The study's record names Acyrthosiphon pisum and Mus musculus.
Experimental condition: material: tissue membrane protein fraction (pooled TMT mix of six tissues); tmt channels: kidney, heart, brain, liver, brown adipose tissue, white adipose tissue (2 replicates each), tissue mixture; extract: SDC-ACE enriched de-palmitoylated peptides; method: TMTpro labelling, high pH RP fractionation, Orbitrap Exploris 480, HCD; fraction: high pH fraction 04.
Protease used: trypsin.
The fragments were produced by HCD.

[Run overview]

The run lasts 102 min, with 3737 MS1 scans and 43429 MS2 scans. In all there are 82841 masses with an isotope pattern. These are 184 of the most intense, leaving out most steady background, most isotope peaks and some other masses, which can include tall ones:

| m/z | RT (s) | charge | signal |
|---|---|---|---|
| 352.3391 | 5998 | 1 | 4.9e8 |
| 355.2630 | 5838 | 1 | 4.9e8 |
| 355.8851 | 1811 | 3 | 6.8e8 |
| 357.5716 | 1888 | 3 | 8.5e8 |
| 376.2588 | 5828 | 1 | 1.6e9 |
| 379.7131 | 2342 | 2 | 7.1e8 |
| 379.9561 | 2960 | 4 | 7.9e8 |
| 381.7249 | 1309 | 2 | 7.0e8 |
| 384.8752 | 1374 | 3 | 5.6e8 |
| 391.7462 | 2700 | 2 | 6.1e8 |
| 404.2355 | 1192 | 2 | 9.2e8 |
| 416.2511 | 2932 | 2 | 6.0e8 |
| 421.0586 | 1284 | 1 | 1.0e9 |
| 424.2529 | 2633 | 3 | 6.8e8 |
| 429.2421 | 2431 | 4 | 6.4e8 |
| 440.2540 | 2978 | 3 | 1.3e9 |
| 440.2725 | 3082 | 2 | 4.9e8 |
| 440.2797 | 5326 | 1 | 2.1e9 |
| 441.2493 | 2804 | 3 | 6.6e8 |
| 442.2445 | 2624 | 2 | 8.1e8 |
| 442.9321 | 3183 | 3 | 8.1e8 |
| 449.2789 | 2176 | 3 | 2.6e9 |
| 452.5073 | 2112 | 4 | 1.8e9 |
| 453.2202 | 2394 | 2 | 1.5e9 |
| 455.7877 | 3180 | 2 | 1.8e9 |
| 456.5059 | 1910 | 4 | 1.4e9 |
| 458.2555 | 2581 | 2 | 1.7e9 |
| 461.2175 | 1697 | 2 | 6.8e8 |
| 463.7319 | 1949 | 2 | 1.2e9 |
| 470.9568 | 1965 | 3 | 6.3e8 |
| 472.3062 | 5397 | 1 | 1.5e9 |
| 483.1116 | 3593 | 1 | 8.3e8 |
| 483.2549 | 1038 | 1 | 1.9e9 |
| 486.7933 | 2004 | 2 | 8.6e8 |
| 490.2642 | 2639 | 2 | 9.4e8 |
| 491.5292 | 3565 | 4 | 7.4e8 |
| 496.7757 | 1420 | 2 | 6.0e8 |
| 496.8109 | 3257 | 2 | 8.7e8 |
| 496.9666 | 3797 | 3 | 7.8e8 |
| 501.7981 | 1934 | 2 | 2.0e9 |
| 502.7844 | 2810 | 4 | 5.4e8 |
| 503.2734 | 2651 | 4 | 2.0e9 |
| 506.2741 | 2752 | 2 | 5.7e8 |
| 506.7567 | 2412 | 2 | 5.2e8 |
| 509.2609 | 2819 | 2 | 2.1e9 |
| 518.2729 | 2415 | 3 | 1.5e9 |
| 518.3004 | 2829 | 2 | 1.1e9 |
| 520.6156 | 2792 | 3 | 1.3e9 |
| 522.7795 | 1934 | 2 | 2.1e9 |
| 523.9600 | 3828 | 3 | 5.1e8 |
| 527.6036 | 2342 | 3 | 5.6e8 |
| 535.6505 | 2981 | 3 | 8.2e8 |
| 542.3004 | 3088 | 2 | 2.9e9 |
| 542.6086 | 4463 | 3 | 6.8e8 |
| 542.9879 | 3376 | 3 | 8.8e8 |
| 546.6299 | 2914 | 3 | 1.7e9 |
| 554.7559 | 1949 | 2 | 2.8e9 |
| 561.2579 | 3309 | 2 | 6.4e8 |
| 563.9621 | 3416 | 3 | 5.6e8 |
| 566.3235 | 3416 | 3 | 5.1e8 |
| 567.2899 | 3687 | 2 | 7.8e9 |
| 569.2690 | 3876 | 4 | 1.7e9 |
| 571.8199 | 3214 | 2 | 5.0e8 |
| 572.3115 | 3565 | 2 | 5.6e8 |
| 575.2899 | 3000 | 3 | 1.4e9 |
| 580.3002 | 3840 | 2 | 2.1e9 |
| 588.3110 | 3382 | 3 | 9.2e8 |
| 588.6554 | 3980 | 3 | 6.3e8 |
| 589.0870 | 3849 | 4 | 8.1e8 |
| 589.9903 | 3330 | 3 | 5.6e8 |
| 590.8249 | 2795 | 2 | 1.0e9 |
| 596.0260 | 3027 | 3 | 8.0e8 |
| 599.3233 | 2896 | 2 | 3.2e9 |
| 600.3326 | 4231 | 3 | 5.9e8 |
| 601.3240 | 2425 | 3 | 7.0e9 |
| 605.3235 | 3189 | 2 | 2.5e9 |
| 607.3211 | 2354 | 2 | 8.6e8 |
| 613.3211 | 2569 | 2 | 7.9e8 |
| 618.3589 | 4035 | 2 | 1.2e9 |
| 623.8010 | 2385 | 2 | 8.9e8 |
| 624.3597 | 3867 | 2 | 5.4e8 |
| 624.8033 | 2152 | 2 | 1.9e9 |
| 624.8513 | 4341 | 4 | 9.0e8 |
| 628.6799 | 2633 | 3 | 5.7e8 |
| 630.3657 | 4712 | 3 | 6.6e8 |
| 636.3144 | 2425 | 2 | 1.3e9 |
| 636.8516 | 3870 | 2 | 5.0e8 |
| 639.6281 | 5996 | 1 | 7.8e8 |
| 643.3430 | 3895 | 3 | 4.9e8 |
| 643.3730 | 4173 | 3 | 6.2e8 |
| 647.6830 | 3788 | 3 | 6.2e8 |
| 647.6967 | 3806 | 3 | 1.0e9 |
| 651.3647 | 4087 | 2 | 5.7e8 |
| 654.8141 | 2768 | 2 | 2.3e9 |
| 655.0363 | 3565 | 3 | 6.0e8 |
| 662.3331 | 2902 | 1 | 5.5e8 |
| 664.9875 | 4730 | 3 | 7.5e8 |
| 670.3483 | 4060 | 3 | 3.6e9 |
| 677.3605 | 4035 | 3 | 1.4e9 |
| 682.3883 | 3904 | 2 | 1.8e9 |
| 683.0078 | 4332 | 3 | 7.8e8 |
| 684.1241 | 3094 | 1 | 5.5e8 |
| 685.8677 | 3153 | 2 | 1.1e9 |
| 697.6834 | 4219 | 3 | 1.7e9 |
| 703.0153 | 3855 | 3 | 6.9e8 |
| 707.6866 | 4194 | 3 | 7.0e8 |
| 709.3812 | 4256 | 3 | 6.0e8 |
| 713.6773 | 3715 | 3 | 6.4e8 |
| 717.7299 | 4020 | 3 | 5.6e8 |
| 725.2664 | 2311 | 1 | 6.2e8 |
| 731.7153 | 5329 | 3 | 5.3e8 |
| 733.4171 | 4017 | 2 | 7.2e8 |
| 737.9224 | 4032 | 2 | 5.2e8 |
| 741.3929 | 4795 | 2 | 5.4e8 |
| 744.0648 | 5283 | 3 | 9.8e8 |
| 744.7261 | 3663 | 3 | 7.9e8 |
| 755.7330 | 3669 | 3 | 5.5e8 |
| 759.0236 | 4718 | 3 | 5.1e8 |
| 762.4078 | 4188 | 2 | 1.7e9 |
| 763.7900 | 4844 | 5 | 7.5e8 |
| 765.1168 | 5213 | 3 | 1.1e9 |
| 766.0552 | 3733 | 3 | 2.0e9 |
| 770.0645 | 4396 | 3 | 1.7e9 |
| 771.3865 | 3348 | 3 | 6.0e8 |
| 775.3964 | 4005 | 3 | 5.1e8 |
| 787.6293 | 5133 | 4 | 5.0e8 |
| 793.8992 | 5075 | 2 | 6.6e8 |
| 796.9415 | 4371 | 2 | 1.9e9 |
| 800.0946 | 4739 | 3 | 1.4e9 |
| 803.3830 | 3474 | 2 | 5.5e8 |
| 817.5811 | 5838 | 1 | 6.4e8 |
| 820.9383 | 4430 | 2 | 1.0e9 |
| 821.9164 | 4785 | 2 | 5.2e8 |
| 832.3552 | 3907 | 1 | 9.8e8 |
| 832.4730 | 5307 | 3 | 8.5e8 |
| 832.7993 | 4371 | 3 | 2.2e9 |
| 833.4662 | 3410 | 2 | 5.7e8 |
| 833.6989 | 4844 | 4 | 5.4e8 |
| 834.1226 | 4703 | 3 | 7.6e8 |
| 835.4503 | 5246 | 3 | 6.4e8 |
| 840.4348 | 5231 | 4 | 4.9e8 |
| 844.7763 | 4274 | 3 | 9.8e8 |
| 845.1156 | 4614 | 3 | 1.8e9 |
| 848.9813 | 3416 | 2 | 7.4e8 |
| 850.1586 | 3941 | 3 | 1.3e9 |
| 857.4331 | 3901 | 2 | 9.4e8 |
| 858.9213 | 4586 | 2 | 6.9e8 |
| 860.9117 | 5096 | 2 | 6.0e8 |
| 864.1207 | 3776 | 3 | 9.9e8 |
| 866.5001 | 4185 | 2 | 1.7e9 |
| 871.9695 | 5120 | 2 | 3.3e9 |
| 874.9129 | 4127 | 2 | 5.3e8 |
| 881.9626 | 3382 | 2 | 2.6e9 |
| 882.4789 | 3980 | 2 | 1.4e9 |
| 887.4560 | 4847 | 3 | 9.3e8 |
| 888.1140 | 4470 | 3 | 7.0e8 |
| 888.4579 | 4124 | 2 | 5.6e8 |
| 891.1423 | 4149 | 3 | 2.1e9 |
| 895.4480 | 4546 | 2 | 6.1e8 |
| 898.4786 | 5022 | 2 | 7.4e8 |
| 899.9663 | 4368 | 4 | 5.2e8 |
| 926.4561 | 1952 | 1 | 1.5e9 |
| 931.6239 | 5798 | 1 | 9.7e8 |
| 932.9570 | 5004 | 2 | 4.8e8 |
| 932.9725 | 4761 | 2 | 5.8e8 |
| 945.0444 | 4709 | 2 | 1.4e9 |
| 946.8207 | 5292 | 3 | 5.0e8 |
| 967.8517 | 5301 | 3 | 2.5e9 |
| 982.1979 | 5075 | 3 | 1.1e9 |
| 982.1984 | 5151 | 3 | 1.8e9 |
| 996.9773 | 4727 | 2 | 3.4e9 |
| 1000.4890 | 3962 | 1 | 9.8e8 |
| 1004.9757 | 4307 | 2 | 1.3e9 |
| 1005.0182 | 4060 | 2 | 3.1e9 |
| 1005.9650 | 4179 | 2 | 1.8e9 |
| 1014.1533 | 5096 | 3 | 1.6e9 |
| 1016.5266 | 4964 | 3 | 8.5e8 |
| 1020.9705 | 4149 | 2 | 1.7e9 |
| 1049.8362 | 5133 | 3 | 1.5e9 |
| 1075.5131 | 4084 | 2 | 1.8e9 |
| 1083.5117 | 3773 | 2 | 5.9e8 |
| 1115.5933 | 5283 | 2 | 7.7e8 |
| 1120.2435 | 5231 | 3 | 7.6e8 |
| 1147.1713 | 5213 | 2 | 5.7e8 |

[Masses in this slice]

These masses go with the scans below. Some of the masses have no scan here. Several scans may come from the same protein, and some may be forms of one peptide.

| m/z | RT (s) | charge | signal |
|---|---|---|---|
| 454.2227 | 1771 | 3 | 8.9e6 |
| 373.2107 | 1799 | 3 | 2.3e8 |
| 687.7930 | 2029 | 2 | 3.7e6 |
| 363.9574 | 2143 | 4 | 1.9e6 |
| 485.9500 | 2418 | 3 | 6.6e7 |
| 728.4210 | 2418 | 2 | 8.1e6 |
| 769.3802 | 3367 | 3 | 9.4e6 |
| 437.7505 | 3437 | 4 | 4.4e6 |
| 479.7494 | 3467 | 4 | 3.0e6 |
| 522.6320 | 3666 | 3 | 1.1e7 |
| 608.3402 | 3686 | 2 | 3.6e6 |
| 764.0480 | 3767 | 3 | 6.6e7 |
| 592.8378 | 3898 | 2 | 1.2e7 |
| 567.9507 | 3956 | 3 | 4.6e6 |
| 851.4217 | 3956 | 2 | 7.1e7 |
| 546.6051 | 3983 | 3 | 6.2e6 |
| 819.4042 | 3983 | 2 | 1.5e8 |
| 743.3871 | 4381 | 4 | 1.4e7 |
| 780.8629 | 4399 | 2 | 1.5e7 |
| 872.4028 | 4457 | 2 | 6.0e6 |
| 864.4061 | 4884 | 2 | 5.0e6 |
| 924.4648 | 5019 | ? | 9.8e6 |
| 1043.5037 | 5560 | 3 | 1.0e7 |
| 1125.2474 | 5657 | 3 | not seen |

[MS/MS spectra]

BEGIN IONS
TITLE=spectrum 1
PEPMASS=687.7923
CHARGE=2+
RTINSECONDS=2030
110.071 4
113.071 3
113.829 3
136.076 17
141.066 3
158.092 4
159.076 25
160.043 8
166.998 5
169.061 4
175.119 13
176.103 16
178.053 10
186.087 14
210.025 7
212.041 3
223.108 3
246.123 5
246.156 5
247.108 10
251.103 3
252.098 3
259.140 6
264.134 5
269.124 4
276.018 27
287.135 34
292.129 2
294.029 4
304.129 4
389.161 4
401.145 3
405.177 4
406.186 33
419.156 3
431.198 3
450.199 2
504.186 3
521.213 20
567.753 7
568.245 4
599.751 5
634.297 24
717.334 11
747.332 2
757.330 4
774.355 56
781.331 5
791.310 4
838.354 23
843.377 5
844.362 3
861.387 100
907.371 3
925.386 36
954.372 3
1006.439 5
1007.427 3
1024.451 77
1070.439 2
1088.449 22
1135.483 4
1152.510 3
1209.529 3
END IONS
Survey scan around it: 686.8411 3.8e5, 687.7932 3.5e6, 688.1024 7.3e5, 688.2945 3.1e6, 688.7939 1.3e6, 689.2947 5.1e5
Proposed sequence: TGQYSGM(+15.99)LDC(+57.02)AR
P(correct): 99%
From: Mitochondrial adenyl nucleotide antiporter SLC25A25 (Slc25a25, A2ASZ8)
Ions assigned: y1 175.12, y2 246.16, y3 406.19, y4 521.21, y5 634.30, y6 781.33, y7 838.35, y8 925.39, y9 1088.45, b2 159.08, b3 287.14, b4 450.20, y1-NH3 158.09, y3-NH3 389.16, y4-NH3 504.19, y6-CH4SO 717.33, y7-CH4SO 774.36, y8-CH4SO 861.39, y8-H2O 907.37, y9-CH4SO 1024.45, y9-H2O 1070.44, y10-CH4SO 1152.51, y10-H2O++ 599.75, y11-CH4SO 1209.53, b2-H2O 141.07, b3-H2O 269.12, a3 259.14, SGM(+15.99)L internal 405.18, immonium Y 136.08

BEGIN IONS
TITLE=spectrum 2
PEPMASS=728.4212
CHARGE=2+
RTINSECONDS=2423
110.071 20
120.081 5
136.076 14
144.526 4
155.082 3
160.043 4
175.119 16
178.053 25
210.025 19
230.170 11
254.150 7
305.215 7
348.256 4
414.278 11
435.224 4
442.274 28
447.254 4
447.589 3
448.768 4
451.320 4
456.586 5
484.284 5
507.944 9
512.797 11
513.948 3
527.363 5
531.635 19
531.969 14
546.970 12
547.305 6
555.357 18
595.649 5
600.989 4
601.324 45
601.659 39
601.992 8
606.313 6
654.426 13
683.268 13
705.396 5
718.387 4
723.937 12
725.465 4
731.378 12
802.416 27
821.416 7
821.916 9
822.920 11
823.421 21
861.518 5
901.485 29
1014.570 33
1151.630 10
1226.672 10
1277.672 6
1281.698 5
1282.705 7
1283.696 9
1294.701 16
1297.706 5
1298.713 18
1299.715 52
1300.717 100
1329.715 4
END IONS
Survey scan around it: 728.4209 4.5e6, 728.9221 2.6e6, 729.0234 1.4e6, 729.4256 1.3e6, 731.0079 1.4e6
Proposed sequence: (+304.21)-HLVAGGGAGAVSR
P(correct): 99%
From: Mitochondrial adenyl nucleotide antiporter SLC25A25 (Slc25a25, A2ASZ8)
Ions assigned: y1 175.12, y9 731.38, y10 802.42, y11 901.49, y12 1014.57, b1 442.27, b2 555.36, b3 654.43, b4 725.47, b7++ 448.77, b8++ 484.28, b9++ 512.80, a1 414.28, a2 527.36, immonium H 110.07, tag ion 305.22

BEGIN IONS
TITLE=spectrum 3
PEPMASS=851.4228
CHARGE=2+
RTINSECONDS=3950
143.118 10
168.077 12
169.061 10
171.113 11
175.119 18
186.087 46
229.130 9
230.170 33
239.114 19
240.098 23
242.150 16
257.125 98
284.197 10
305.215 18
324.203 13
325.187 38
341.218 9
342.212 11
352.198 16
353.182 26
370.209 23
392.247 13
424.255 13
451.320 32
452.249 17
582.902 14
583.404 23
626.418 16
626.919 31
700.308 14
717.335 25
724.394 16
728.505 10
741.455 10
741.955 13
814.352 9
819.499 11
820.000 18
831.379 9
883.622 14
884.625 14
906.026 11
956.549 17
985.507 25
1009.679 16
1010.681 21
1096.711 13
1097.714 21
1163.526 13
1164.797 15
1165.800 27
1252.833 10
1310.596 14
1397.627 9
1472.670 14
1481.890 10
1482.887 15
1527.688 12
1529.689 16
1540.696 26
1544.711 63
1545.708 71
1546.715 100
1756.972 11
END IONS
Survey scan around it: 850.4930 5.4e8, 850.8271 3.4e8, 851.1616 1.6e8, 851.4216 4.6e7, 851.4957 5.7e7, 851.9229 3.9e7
Proposed sequence: (+304.21)-SFGQFNPGC(+57.02)VER
P(correct): 90%
From: RNA-binding protein 47 (Rbm47, Q91WT8)
Ions assigned: y1 175.12, y6 717.34, y7 831.38, y10 1163.53, y11 1310.60, b1 392.25, b4 724.39, b6 985.51, y6-NH3 700.31, y7-NH3 814.35, tag ion 305.22

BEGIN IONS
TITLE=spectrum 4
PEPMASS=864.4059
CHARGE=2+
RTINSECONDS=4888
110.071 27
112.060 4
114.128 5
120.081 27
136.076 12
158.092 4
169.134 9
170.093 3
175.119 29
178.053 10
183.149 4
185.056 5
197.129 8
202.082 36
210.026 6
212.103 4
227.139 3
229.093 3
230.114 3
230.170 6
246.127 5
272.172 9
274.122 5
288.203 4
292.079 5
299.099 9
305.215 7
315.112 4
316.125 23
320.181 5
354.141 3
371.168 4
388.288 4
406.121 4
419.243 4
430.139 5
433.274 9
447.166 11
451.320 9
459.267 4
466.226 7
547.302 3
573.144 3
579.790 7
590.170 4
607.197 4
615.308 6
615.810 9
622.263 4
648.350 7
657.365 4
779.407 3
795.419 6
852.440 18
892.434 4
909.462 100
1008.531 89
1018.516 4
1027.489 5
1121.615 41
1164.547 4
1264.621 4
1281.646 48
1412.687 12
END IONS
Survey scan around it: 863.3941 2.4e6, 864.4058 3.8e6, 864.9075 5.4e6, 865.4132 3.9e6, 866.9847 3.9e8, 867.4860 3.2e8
Proposed sequence: SNNMC(+57.02)IVGGFTQMIR
P(correct): 99%
From: Mitochondrial adenyl nucleotide antiporter SLC25A25 (Slc25a25, A2ASZ8)
Ions assigned: y1 175.12, y2 288.20, y3 419.24, y4 547.30, y5 648.35, y6 795.42, y7 852.44, y8 909.46, y9 1008.53, y10 1121.62, y11 1281.65, y12 1412.69, b2 202.08, b3 316.13, b4 447.17, b5 607.20, y1-NH3 158.09, y8-NH3 892.43, y11-NH3 1264.62, b2-NH3 185.06, b3-NH3 299.10, b4-NH3 430.14, b5-NH3 590.17, TQ-H2O internal 212.10, NN internal 229.09, TQ internal 230.11, C(+57.02)I-CO internal 246.13, C(+57.02)I internal 274.12, MC(+57.02) internal 292.08, NMC(+57.02) internal 406.12, immonium F 120.08

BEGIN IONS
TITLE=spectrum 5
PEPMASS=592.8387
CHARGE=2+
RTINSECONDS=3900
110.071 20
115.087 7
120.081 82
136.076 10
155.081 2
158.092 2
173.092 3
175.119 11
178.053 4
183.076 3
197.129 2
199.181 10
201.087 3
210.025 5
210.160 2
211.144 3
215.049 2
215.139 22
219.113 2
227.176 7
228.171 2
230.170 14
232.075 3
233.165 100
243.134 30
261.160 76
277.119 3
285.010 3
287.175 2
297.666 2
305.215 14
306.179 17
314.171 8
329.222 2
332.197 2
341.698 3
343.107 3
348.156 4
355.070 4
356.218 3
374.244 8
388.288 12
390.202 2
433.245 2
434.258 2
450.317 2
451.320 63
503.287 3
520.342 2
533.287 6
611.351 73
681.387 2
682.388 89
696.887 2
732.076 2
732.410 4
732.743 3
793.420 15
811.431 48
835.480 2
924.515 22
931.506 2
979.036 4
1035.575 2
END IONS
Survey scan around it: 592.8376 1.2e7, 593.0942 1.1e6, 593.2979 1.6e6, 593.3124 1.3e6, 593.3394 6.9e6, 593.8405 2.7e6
Proposed sequence: FLLEAC(+57.02)K(+304.21)
P(correct): 50%
Alternative assignments: FLIEAC(+57.02)K(+304.21), probability 50%
From: Glutaminase kidney isoform, mitochondrial (Gls, D3Z7P3) (or a close relative)
Ions assigned (top candidate): y1 451.32, y2 611.35, y3 682.39, y4 811.43, y5 924.52, b2 261.16, b3 374.24, b4 503.29, y4-H2O 793.42, a2 233.17, EA-CO internal 173.09, EA-H2O internal 183.08, LL-CO internal 199.18, EA internal 201.09, LE-CO internal 215.14, LL internal 227.18, AC(+57.02) internal 232.08, LE internal 243.13, LEA internal 314.17, LLE internal 356.22, immonium F 120.08, tag ion 305.22

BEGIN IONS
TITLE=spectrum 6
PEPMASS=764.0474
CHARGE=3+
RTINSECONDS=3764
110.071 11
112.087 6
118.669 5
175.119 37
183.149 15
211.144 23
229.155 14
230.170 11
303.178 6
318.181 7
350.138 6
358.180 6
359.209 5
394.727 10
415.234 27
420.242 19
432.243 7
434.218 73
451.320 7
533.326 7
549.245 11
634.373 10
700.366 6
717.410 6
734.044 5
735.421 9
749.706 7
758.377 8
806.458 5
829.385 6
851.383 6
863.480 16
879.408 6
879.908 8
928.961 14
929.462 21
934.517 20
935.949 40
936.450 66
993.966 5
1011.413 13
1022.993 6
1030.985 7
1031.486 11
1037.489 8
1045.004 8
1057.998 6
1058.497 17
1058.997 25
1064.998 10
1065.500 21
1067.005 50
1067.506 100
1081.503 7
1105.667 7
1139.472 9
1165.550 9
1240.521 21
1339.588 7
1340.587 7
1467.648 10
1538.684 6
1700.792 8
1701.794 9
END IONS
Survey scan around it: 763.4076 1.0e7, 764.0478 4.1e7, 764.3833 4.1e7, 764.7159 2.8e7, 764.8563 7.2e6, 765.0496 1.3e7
Proposed sequence: (+304.21)-DLTTAGAVTQC(+57.02)YRDMGAR
P(correct): 99%
From: Large ribosomal subunit protein eL20 (Rpl18a, P62717)
Ions assigned: y1 175.12, y3 303.18, y4 434.22, y5 549.25, y16++ 879.41, y17++ 935.95, b1 420.24, b2 533.33, b3 634.37, b4 735.42, b5 806.46, b6 863.48, b7 934.52, b14++ 928.96, b16++ 1022.99, y7-NH3 851.38, y8-NH3 1011.41, y9-NH3 1139.47, y10-NH3 1240.52, y11-NH3 1339.59, y13-NH3 1467.65, y14-NH3 1538.68, b4-H2O 717.41, precursor-NH3+++ 758.38, immonium R-NH3 112.09, y16++ isotope 879.91, b14++ isotope 929.46, y17++ isotope 936.45, y11-NH3 isotope 1340.59

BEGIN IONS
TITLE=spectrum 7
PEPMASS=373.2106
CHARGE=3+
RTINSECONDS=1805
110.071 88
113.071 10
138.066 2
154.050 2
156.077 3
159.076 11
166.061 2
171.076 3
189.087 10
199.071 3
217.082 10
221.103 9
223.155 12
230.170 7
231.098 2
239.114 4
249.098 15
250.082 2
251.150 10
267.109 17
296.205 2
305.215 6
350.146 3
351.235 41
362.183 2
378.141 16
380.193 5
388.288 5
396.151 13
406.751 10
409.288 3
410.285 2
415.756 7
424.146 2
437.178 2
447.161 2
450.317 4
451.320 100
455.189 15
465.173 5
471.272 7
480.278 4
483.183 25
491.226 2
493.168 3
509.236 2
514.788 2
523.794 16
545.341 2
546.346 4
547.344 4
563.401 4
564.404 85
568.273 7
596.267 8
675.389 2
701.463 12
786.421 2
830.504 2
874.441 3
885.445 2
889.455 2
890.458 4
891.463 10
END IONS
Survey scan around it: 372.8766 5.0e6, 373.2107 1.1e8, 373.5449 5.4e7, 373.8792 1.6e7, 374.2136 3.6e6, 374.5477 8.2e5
Proposed sequence: (+42.01)-DTSHAIK(+304.21)
P(correct): 80%
From: Lymphocyte antigen 6I (Ly6i, Q9WU67), if the peptide is right
Ions assigned: y1 451.32, y2 564.40, b4 483.18, b4-H2O 465.17, a2 231.10, a4 455.19, TS-H2O internal 171.08, TS internal 189.09, immonium H 110.07, tag ion 305.22

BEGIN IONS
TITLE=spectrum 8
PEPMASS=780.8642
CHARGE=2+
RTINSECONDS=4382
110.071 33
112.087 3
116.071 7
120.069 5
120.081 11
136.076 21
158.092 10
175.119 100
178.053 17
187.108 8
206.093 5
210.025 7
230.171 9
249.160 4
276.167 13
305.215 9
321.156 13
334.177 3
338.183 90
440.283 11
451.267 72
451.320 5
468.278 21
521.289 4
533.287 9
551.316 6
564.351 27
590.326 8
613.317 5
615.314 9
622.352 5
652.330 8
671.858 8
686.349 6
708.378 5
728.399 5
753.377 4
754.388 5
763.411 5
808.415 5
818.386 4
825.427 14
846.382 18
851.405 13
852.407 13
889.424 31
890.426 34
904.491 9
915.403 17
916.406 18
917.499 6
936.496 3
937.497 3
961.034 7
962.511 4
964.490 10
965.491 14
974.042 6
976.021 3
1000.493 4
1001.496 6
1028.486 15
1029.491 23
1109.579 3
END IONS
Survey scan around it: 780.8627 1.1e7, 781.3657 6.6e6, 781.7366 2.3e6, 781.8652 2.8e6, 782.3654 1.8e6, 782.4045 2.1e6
Proposed sequence: not identified

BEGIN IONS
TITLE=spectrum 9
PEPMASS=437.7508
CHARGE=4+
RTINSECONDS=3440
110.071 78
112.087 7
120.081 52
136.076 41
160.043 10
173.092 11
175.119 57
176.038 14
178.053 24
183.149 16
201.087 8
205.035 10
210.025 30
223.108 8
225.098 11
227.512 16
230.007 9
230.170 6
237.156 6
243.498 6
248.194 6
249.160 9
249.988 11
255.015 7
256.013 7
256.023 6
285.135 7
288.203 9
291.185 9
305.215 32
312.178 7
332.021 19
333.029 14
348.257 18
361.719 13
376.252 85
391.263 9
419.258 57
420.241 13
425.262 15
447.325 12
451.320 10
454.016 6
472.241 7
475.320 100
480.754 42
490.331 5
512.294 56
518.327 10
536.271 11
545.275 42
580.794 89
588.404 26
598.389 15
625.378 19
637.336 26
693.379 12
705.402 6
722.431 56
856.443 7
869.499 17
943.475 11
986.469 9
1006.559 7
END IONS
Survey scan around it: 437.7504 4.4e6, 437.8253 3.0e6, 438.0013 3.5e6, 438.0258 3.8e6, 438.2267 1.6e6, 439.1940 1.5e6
Proposed sequence: (+304.21)-AVLAESYERIHR
P(correct): 90%
Alternative assignments: (+304.21)-AVIAESYERIHR, probability 10%
From: Cytoplasmic aconitate hydratase (Aco1, P28271)
Ions assigned (top candidate): y1 175.12, y2 312.18, y3 425.26, y4++ 291.19, y7++ 480.75, y8++ 545.28, y9++ 580.79, y10++ 637.34, b1 376.25, b2 475.32, b3 588.40, y5-NH3 693.38, y6-NH3 856.44, y7-NH3 943.48, y7-NH3++ 472.24, y8-H2O++ 536.27, a1 348.26, a2 447.33, AE-CO internal 173.09, AE internal 201.09, immonium H 110.07, immonium R-NH3 112.09, immonium Y 136.08, tag ion 305.22

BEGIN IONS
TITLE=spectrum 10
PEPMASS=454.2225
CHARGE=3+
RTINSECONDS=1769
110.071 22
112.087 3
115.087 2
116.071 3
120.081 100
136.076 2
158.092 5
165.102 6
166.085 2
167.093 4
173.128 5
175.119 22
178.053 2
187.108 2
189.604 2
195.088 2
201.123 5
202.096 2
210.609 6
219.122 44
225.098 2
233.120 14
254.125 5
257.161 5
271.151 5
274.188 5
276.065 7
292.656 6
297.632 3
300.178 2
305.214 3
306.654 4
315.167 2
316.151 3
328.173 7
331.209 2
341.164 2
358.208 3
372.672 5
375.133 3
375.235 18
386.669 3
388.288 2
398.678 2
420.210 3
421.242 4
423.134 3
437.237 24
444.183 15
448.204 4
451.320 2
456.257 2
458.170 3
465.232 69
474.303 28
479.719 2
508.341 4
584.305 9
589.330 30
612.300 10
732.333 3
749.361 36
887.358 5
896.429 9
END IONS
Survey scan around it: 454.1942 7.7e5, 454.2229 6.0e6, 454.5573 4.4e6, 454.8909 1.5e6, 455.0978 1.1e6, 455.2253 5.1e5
Proposed sequence: NRGHFC(+57.02)DVTVR
P(correct): 99%
From: Zinc finger and BTB domain-containing protein 20 (Zbtb20, Q8K0L9)
Ions assigned: y1 175.12, y2 274.19, y3 375.24, y4 474.30, y5 589.33, y6 749.36, y7 896.43, b2 271.15, b3 328.17, b4 465.23, b4++ 233.12, b5 612.30, b5++ 306.65, b6++ 386.67, b7 887.36, b7++ 444.18, y1-NH3 158.09, y2-NH3 257.16, y3-NH3 358.21, y6-NH3 732.33, b2-NH3 254.13, b4-NH3 448.20, a3 300.18, a4 437.24, a5 584.31, GH-CO internal 167.09, VT-CO internal 173.13, GH internal 195.09, VT internal 201.12, C(+57.02)D internal 276.07, DVT internal 316.15, C(+57.02)DV internal 375.13, FC(+57.02)D internal 423.13, immonium H 110.07, immonium R-NH3 112.09, immonium F 120.08

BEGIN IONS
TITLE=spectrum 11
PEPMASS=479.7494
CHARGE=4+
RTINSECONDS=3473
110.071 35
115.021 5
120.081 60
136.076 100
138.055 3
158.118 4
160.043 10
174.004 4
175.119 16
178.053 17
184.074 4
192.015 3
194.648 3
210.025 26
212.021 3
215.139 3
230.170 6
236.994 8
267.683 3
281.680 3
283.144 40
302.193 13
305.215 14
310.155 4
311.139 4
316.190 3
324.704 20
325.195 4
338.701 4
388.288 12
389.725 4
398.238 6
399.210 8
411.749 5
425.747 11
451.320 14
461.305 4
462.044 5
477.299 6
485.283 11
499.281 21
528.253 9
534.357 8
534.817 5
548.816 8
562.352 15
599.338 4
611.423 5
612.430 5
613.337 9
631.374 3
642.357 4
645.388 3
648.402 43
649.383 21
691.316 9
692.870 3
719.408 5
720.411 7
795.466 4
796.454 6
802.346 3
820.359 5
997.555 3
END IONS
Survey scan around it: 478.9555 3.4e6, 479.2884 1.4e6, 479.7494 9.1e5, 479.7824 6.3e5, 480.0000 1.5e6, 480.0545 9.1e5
Proposed sequence: (+304.21)-NRGFAFVEYESHR
P(correct): 99%
From: RNA-binding protein 47 (Rbm47, Q91WT8) (or a close relative)
Ions assigned: y1 175.12, y3 399.21, y4 528.25, y5 691.32, y6 820.36, b5++ 425.75, b6 997.56, b6++ 499.28, b7++ 548.82, b8++ 613.34, y6-H2O 802.35, immonium H 110.07, immonium F 120.08, immonium Y 136.08, tag ion 305.22

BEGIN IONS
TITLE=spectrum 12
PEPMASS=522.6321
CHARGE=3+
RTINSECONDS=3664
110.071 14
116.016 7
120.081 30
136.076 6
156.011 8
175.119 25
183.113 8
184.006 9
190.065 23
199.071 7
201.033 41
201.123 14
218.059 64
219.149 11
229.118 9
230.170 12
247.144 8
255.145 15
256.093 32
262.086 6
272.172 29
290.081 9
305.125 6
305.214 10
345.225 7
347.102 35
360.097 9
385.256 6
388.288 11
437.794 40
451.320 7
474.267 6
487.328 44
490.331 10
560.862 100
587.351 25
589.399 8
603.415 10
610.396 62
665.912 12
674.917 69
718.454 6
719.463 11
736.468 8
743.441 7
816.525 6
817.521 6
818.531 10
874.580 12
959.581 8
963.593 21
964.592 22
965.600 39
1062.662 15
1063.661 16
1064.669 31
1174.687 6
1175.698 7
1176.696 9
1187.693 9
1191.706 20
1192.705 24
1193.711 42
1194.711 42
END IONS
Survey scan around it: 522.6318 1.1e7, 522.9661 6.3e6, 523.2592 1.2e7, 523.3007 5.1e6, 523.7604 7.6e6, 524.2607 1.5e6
Proposed sequence: GC(+57.02)EVFVGK(+304.21)IPR
P(correct): 99%
From: RNA-binding protein 47 (Rbm47, Q91WT8) (or a close relative)
Ions assigned: y1 175.12, y2 272.17, y3 385.26, y5 874.58, y5++ 437.79, y6++ 487.33, y7++ 560.86, y8++ 610.40, y9++ 674.92, b2 218.06, b3 347.10, y2-NH3 255.15, y9-H2O++ 665.91, a2 190.07, EV-CO internal 201.12, VF-CO internal 219.15, EV internal 229.12, VF internal 247.14, C(+57.02)E-CO internal 262.09, C(+57.02)E internal 290.08, GK(+304.21) internal 490.33, VGK(+304.21) internal 589.40, GK(+304.21)I internal 603.42, FVGK(+304.21) internal 736.47, immonium F 120.08, tag ion 305.21

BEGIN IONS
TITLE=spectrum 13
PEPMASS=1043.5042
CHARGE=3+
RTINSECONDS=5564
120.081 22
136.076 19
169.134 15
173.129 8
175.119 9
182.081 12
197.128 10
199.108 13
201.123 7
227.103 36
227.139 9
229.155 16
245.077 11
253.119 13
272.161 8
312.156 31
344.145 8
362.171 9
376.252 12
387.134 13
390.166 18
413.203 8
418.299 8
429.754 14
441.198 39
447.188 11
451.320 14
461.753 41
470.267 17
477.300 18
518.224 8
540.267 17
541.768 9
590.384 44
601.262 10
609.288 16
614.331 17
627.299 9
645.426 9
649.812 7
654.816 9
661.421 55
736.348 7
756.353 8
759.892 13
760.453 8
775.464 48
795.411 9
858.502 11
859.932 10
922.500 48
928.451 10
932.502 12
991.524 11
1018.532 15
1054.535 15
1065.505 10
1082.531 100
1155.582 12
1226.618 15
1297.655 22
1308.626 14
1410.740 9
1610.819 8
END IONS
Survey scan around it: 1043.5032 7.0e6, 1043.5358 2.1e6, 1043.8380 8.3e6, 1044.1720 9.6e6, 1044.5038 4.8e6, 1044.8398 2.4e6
Proposed sequence: (+304.21)-ATIANM(+15.99)C(+57.02)PEYGATAAFFPVDEVSIAY
P(correct): 90%
From: Cytoplasmic aconitate hydratase (Aco1, P28271)
Ions assigned: y1 182.08, y2 253.12, b1 376.25, b2 477.30, b3 590.38, b4 661.42, b5 775.46, b6 922.50, b7 1082.53, b9 1308.63, b6-CH4SO 858.50, b7-CH4SO 1018.53, b7-NH3 1065.51, a7 1054.54, SIA internal 272.16, PVD internal 312.16, VDE internal 344.15, C(+57.02)PE internal 387.13, PEY internal 390.17, PVDE internal 441.20, PEYG internal 447.19, PEYGA internal 518.22, PVDEV internal 540.27, PVDEVS internal 627.30, immonium F 120.08, immonium Y 136.08

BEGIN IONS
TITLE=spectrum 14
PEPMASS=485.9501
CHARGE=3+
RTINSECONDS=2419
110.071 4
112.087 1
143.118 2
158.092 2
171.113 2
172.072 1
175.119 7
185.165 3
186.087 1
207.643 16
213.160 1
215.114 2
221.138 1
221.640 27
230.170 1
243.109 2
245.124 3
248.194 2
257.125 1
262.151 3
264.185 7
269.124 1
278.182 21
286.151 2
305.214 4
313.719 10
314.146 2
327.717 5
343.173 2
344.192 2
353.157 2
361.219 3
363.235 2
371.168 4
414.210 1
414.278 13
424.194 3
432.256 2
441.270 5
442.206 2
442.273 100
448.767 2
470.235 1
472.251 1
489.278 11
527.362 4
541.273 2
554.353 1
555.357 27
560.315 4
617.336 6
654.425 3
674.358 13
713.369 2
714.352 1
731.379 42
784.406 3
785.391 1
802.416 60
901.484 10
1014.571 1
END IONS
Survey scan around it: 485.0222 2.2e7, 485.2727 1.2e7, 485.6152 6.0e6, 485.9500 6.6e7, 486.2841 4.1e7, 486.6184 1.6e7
Same neutral mass as scan 2, at another charge and at about the same time. The peaks in common include scan 2's b2, b3, b7++, y1, y9, y10, y11 and y12.
Proposed sequence: (+304.21)-HLVAGGGAGAVSR
P(correct): 99%
From: Mitochondrial adenyl nucleotide antiporter SLC25A25 (Slc25a25, A2ASZ8)
Ions assigned: y1 175.12, y2 262.15, y3 361.22, y4 432.26, y5 489.28, y6 560.32, y7 617.34, y8 674.36, y9 731.38, y10 802.42, y11 901.48, y12 1014.57, b1 442.27, b1++ 221.64, b2 555.36, b2++ 278.18, b3 654.43, b3++ 327.72, b4++ 363.24, b7++ 448.77, y1-NH3 158.09, y2-NH3 245.12, y3-NH3 344.19, y5-NH3 472.25, y9-H2O 713.37, y9-NH3 714.35, y10-H2O 784.41, y10-NH3 785.39, a1 414.28, a2 527.36, VA-CO internal 143.12, VA internal 171.11, GGG internal 172.07, LV-CO internal 185.17, AGG internal 186.09, LV internal 213.16, AGGG internal 243.11, GAGA internal 257.13, immonium H 110.07, immonium R-NH3 112.09, tag ion 305.21

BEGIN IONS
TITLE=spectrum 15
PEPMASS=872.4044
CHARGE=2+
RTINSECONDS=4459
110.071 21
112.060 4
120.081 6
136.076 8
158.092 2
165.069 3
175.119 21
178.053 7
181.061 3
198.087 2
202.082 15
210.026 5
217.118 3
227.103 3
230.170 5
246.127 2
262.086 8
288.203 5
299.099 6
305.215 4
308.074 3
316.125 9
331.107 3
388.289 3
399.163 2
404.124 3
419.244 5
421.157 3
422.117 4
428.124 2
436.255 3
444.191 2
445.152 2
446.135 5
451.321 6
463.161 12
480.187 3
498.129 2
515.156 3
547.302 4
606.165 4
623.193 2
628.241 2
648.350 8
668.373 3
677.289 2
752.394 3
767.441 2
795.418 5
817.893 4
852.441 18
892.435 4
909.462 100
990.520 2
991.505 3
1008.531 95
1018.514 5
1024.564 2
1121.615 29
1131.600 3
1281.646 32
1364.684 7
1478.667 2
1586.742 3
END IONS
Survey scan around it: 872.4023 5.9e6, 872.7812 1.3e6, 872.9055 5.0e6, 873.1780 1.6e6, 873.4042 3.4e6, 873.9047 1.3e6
Relative to scan 4, this peptide measures about 16.00 Da heavier. Recurring here: scan 4's y4, y5, y6, y7, y8, y9, y10 and y11. Moved by the same mass: that scan's b4 to 463.16, b5 to 623.19.
Proposed sequence: SNNM(+15.99)C(+57.02)IVGGFTQMIR
P(correct): 99%
From: Mitochondrial adenyl nucleotide antiporter SLC25A25 (Slc25a25, A2ASZ8)
Ions assigned: y1 175.12, y2 288.20, y3 419.24, y4 547.30, y5 648.35, y6 795.42, y7 852.44, y8 909.46, y9 1008.53, y10 1121.62, y11 1281.65, b2 202.08, b3 316.13, b4 463.16, b5 623.19, y1-NH3 158.09, y8-NH3 892.44, y9-H2O 990.52, y9-NH3 991.51, y12-CH4SO 1364.68, b3-NH3 299.10, b4-CH4SO 399.16, b4-H2O 445.15, b4-NH3 446.14, b5-NH3 606.17, NM(+15.99) internal 262.09, M(+15.99)C(+57.02) internal 308.07, M(+15.99)C(+57.02)I internal 421.16, NM(+15.99)C(+57.02) internal 422.12, immonium F 120.08

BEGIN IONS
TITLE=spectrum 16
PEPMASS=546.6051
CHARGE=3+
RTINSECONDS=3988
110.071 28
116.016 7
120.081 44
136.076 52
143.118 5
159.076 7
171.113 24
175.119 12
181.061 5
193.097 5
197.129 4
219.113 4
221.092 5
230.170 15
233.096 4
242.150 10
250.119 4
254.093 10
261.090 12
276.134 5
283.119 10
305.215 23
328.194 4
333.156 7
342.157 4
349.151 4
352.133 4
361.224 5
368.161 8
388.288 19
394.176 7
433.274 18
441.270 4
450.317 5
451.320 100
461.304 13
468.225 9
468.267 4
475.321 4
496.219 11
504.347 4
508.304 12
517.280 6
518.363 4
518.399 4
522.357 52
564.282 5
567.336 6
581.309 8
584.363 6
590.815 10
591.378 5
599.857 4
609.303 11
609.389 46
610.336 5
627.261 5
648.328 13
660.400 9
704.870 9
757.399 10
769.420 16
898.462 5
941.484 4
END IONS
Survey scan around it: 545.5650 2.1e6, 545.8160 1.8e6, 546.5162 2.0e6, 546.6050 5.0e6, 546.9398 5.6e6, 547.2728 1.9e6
Proposed sequence: IGAFGYMEC(+57.02)SAK(+304.21)
P(correct): 99%
From: Transforming protein RhoA (Rhoa, Q9QUI0)
Ions assigned: y1 451.32, y2 522.36, y3 609.39, y4 769.42, y5 898.46, b2 171.11, b3 242.15, b6 609.30, y2-H2O 504.35, y3-H2O 591.38, a2 143.12, a6 581.31, SA internal 159.08, GY-CO internal 193.10, AF internal 219.11, GY internal 221.09, ME-CO internal 233.10, ME internal 261.09, GAF internal 276.13, GAFG internal 333.16, GYM internal 352.13, FGY internal 368.16, immonium F 120.08, immonium Y 136.08, tag ion 305.22

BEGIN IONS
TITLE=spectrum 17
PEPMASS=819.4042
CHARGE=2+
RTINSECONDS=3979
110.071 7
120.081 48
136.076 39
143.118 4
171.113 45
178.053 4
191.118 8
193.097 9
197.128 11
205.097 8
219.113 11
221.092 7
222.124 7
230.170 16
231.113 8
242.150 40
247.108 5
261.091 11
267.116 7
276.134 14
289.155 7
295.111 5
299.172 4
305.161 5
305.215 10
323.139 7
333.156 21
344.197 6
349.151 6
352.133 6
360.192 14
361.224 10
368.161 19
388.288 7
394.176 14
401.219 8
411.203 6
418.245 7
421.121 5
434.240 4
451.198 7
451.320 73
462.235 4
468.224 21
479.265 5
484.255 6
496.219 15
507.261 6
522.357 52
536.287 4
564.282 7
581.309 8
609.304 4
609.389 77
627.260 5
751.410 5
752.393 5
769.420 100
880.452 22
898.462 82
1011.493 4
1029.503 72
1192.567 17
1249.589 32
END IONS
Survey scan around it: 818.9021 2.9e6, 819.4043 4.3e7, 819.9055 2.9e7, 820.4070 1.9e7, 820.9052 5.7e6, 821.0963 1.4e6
The same neutral mass as scan 16, in a different charge state and at about the same time. Shared peaks include scan 16's b2, b3, b6, y1, y2, y3, y4 and y5.
Proposed sequence: IGAFGYMEC(+57.02)SAK(+304.21)
P(correct): 99%
From: Transforming protein RhoA (Rhoa, Q9QUI0)
Ions assigned: y1 451.32, y2 522.36, y3 609.39, y4 769.42, y5 898.46, y6 1029.50, y7 1192.57, y8 1249.59, b2 171.11, b3 242.15, b6 609.30, y4-H2O 751.41, y4-NH3 752.39, y5-H2O 880.45, y6-H2O 1011.49, a2 143.12, a6 581.31, AF-CO internal 191.12, GY-CO internal 193.10, FG internal 205.10, AF internal 219.11, GY internal 221.09, ME internal 261.09, YM-CO internal 267.12, GAF internal 276.13, YM internal 295.11, GAFG internal 333.16, GYM internal 352.13, FGY internal 368.16, MEC(+57.02) internal 421.12, immonium F 120.08, immonium Y 136.08, tag ion 305.22

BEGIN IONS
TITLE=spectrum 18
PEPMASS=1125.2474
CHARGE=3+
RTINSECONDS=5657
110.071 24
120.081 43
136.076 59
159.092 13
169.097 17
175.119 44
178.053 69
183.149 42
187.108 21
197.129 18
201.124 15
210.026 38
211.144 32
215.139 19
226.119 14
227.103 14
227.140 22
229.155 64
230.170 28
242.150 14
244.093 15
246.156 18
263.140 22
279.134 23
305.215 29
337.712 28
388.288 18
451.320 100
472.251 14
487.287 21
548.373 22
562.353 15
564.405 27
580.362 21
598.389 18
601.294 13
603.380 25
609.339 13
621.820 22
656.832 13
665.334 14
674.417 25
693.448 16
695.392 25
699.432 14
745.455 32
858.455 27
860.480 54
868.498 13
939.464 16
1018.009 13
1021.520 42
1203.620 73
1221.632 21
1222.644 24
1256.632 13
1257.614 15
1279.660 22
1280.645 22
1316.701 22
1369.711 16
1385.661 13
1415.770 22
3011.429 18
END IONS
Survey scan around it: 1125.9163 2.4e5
Proposed sequence: (+304.21)-NALAADIDDIVYTSTGDISIYYDEK(+304.21)
P(correct): 99%
From: m-AAA protease-interacting protein 1, mitochondrial (Maip1, Q8BHE8)
Ions assigned: y1 451.32, y2 580.36, y3 695.39, y4 858.46, y5 1021.52, y7 1221.63, b3 603.38, b4 674.42, b5 745.46, b6 860.48, b9 1203.62, b10 1316.70, b11 1415.77, y2-H2O 562.35, immonium Y 136.08, tag ion 305.22, y7 isotope 1222.64

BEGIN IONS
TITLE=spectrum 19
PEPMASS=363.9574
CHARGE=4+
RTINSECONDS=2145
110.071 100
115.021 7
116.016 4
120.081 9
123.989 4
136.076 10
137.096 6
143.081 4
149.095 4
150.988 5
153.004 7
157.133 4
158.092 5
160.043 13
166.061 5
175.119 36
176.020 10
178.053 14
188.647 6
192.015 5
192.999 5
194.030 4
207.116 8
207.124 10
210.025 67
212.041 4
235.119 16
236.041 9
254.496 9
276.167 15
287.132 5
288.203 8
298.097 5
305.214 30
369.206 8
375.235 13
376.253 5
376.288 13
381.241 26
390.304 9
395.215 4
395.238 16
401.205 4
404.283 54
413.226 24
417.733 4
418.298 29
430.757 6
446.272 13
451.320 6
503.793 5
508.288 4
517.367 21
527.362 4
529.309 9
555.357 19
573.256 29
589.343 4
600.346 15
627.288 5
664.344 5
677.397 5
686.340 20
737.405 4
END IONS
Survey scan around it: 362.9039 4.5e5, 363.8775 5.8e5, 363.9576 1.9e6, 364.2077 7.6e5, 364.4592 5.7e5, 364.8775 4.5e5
Proposed sequence: (+304.21)-LHPHAM(+15.99)ASIR
P(correct): 99%
From: All-trans-retinol 13,14-reductase (Retsat, Q64FW2)
Ions assigned: y1 175.12, y2 288.20, y3 375.24, y4 446.27, y6 664.34, y7++ 401.21, b1 418.30, b2 555.36, b4++ 395.24, b5++ 430.76, y1-NH3 158.09, y5-CH4SO 529.31, y6-CH4SO 600.35, y7-CH4SO 737.41, y7-CH4SO++ 369.21, a1 390.30, a2 527.36, immonium H 110.07, tag ion 305.21

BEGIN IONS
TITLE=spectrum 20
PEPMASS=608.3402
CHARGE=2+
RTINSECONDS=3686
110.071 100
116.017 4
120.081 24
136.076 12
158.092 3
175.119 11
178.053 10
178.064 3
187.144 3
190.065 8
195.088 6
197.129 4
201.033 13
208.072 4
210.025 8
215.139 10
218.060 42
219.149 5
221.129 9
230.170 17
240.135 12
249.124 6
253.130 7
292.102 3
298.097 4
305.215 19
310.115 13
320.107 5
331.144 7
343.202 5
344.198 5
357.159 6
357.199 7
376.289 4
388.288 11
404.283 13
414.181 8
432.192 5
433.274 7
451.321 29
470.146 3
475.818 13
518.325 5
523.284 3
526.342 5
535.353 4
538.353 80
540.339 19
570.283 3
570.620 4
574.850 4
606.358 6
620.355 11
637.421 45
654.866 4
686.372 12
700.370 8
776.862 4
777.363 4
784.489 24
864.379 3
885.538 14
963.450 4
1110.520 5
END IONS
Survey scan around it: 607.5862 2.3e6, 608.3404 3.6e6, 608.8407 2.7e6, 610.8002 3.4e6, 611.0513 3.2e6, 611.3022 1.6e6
Proposed sequence: GC(+57.02)LTFVSK(+304.21)
P(correct): 99%
From: Actin-related protein 2/3 complex subunit 1A (Arpc1a, Q9R0Q6)
Ions assigned: y1 451.32, y2 538.35, y3 637.42, y4 784.49, y5 885.54, b2 218.06, b3 331.14, b4 432.19, b4-H2O 414.18, a2 190.07, immonium F 120.08, tag ion 305.22

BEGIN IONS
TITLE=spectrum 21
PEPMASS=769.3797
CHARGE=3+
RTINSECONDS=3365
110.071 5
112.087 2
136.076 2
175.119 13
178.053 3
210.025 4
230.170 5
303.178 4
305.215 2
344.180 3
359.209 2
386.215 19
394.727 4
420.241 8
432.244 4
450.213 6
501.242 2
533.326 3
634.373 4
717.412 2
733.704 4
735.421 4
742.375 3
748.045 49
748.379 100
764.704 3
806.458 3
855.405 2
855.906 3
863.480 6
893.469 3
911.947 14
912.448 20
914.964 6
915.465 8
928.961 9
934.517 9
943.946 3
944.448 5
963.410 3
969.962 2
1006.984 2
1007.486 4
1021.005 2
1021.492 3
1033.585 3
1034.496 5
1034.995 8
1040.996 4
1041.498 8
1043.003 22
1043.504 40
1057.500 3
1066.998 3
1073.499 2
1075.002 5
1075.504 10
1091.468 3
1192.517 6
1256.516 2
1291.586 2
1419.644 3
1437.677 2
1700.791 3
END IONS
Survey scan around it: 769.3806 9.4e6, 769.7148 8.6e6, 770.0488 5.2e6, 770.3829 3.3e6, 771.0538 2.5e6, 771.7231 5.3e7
Relative to scan 6, this peptide measures about 16.00 Da heavier. Recurring here: that scan's b3, b4, b5, b6, b7, b14++, y1 and y3. Shifted by that mass, divided by the ion's charge: that scan's y4 to 450.21, y17++ to 943.95.
Proposed sequence: (+304.21)-DLTTAGAVTQC(+57.02)YRDM(+15.99)GAR
P(correct): 99%
From: Large ribosomal subunit protein eL20 (Rpl18a, P62717)
Ions assigned: y1 175.12, y3 303.18, y4 450.21, y17++ 943.95, b1 420.24, b2 533.33, b3 634.37, b4 735.42, b5 806.46, b6 863.48, b7 934.52, b8 1033.59, b14++ 928.96, y4-CH4SO 386.22, y5-CH4SO 501.24, y10-NH3 1256.52, y17-CH4SO++ 911.95, b4-H2O 717.41, b17-H2O++ 1057.50, precursor-CH4SO+++ 748.05, immonium R-NH3 112.09, immonium Y 136.08, tag ion 305.22, precursor-CH4SO+++ isotope 748.38, y17-CH4SO++ isotope 912.45, y17++ isotope 944.45

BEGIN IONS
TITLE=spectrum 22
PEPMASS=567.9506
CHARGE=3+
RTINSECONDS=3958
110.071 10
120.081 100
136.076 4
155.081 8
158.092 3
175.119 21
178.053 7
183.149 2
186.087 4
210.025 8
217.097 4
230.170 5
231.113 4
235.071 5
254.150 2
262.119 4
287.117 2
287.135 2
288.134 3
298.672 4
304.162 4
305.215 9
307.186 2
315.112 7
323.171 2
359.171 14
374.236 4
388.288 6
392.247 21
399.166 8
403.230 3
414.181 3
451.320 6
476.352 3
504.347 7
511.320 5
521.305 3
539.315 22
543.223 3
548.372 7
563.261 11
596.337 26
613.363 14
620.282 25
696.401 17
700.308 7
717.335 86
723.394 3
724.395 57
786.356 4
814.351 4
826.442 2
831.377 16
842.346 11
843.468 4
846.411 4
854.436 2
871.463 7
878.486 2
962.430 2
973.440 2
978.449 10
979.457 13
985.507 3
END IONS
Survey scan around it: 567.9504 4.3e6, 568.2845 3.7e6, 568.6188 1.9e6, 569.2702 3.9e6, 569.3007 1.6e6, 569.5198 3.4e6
Same neutral mass as scan 3, at another charge and at about the same time. Recurring here: scan 3's b1, b4, b6, y1, y6 and y7.
Proposed sequence: (+304.21)-SFGQFNPGC(+57.02)VER
P(correct): 99%
From: RNA-binding protein 47 (Rbm47, Q91WT8)
Ions assigned: y1 175.12, y2 304.16, y3 403.23, y4 563.26, y5 620.28, y6 717.34, y6++ 359.17, y7 831.38, y8 978.45, b1 392.25, b2 539.32, b3 596.34, b4 724.40, b5 871.46, b6 985.51, y1-NH3 158.09, y2-NH3 287.14, y6-NH3 700.31, y7-NH3 814.35, b2-H2O 521.31, b5-NH3 854.44, a2 511.32, a4 696.40, a5 843.47, PG internal 155.08, GQ internal 186.09, FN internal 262.12, PGC(+57.02) internal 315.11, PGC(+57.02)V internal 414.18, PGC(+57.02)VE internal 543.22, immonium F 120.08, tag ion 305.22

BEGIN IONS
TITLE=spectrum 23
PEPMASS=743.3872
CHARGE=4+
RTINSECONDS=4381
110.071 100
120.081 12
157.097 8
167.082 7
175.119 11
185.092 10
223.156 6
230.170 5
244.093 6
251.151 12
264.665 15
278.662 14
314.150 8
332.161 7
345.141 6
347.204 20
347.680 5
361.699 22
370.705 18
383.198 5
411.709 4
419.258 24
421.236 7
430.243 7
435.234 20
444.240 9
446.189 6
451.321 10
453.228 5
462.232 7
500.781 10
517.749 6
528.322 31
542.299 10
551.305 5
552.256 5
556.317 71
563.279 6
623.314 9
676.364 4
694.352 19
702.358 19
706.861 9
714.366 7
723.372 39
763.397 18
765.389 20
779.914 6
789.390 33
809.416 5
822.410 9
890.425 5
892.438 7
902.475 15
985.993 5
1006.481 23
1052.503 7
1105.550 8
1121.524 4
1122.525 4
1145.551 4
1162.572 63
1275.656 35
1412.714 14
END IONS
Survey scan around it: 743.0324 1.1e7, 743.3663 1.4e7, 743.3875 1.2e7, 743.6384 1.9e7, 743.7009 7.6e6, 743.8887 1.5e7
Proposed sequence: (+304.21)-GGHPSFLTTQDIHLGVNESLTDTAR
P(correct): 99%
From: Ornithine transcarbamylase, mitochondrial (Otc, P11725)
Ions assigned: y1 175.12, y3 347.20, y4 462.23, y5 563.28, y6 676.36, y7 763.40, y8 892.44, y9 1006.48, y10 1105.55, y11 1162.57, y12 1275.66, y13 1412.71, y13++ 706.86, y18++ 985.99, b2 419.26, b3 556.32, b3++ 278.66, b5++ 370.71, b6++ 444.24, b7++ 500.78, b8++ 551.31, b11++ 723.37, b12++ 779.91, y11-NH3 1145.55, b5-H2O++ 361.70, b6-H2O++ 435.23, b8-H2O++ 542.30, b11-H2O++ 714.37, a3 528.32, GV internal 157.10, PS-H2O internal 167.08, PS internal 185.09, IH-CO internal 223.16, QD internal 244.09, IH internal 251.15, PSF-H2O internal 314.15, PSF internal 332.16, TQD internal 345.14, TTQD internal 446.19, immonium H 110.07, immonium F 120.08

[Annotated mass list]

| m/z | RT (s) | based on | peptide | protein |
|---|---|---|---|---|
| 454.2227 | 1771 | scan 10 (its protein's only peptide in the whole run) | NRGHFC(+57.02)DVTVR | Zbtb20 (rests on one peptide) |
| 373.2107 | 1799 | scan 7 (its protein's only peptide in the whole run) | (+42.01)-DTSHAIK(+304.21) (uncertain) | Ly6i, if the peptide is right (rests on one peptide) |
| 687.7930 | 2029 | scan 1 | TGQYSGM(+15.99)LDC(+57.02)AR | Slc25a25 |
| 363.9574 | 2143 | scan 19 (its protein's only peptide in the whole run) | (+304.21)-LHPHAM(+15.99)ASIR | Retsat (rests on one peptide) |
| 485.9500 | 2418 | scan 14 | (+304.21)-HLVAGGGAGAVSR | Slc25a25 |
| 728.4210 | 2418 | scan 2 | (+304.21)-HLVAGGGAGAVSR | Slc25a25 |
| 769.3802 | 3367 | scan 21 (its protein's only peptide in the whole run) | (+304.21)-DLTTAGAVTQC(+57.02)YRDM(+15.99)GAR | Rpl18a (rests on one peptide) |
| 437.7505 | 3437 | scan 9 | (+304.21)-AVLAESYERIHR | Aco1 |
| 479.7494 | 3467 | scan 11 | (+304.21)-NRGFAFVEYESHR | Rbm47 (or a close relative) |
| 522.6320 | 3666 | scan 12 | GC(+57.02)EVFVGK(+304.21)IPR | Rbm47 (or a close relative) |
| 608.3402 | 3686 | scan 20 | GC(+57.02)LTFVSK(+304.21) | Arpc1a |
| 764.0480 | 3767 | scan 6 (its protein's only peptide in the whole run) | (+304.21)-DLTTAGAVTQC(+57.02)YRDMGAR | Rpl18a (rests on one peptide) |
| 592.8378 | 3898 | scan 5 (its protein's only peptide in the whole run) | FLLEAC(+57.02)K(+304.21) (I or L uncertain) | Gls (or a close relative) (rests on one peptide) |
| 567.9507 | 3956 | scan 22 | (+304.21)-SFGQFNPGC(+57.02)VER | Rbm47 |
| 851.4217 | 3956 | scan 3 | (+304.21)-SFGQFNPGC(+57.02)VER | Rbm47 |
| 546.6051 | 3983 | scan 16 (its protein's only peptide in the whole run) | IGAFGYMEC(+57.02)SAK(+304.21) | Rhoa (rests on one peptide) |
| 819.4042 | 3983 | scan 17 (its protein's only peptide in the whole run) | IGAFGYMEC(+57.02)SAK(+304.21) | Rhoa (rests on one peptide) |
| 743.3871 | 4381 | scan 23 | (+304.21)-GGHPSFLTTQDIHLGVNESLTDTAR | Otc |
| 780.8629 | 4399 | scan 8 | unlabelled | - |
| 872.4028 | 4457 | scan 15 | SNNM(+15.99)C(+57.02)IVGGFTQMIR | Slc25a25 |
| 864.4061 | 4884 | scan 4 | SNNMC(+57.02)IVGGFTQMIR | Slc25a25 |
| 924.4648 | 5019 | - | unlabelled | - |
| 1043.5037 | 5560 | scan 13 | (+304.21)-ATIANM(+15.99)C(+57.02)PEYGATAAFFPVDEVSIAY | Aco1 |
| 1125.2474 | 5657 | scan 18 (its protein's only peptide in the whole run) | (+304.21)-NALAADIDDIVYTSTGDISIYYDEK(+304.21) | Maip1 (rests on one peptide) |

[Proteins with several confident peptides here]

- Scans 1, 2, 4, 14 and 15: 3 peptides of Mitochondrial adenyl nucleotide antiporter SLC25A25 (Slc25a25, A2ASZ8). These scans cover residues 189-201, 221-235 and 313-324 of its 469 residues.
- Scans 3, 11, 12 and 22: 3 peptides of RNA-binding protein 47 (Rbm47, Q91WT8). These scans cover residues 70-80, 193-205 and 265-276 of its 590 residues. 2 of the peptides could also come from a close relative.
- Scans 9 and 13: 2 peptides of Cytoplasmic aconitate hydratase (Aco1, P28271). These scans cover residues 294-319 and 794-805 of its 889 residues.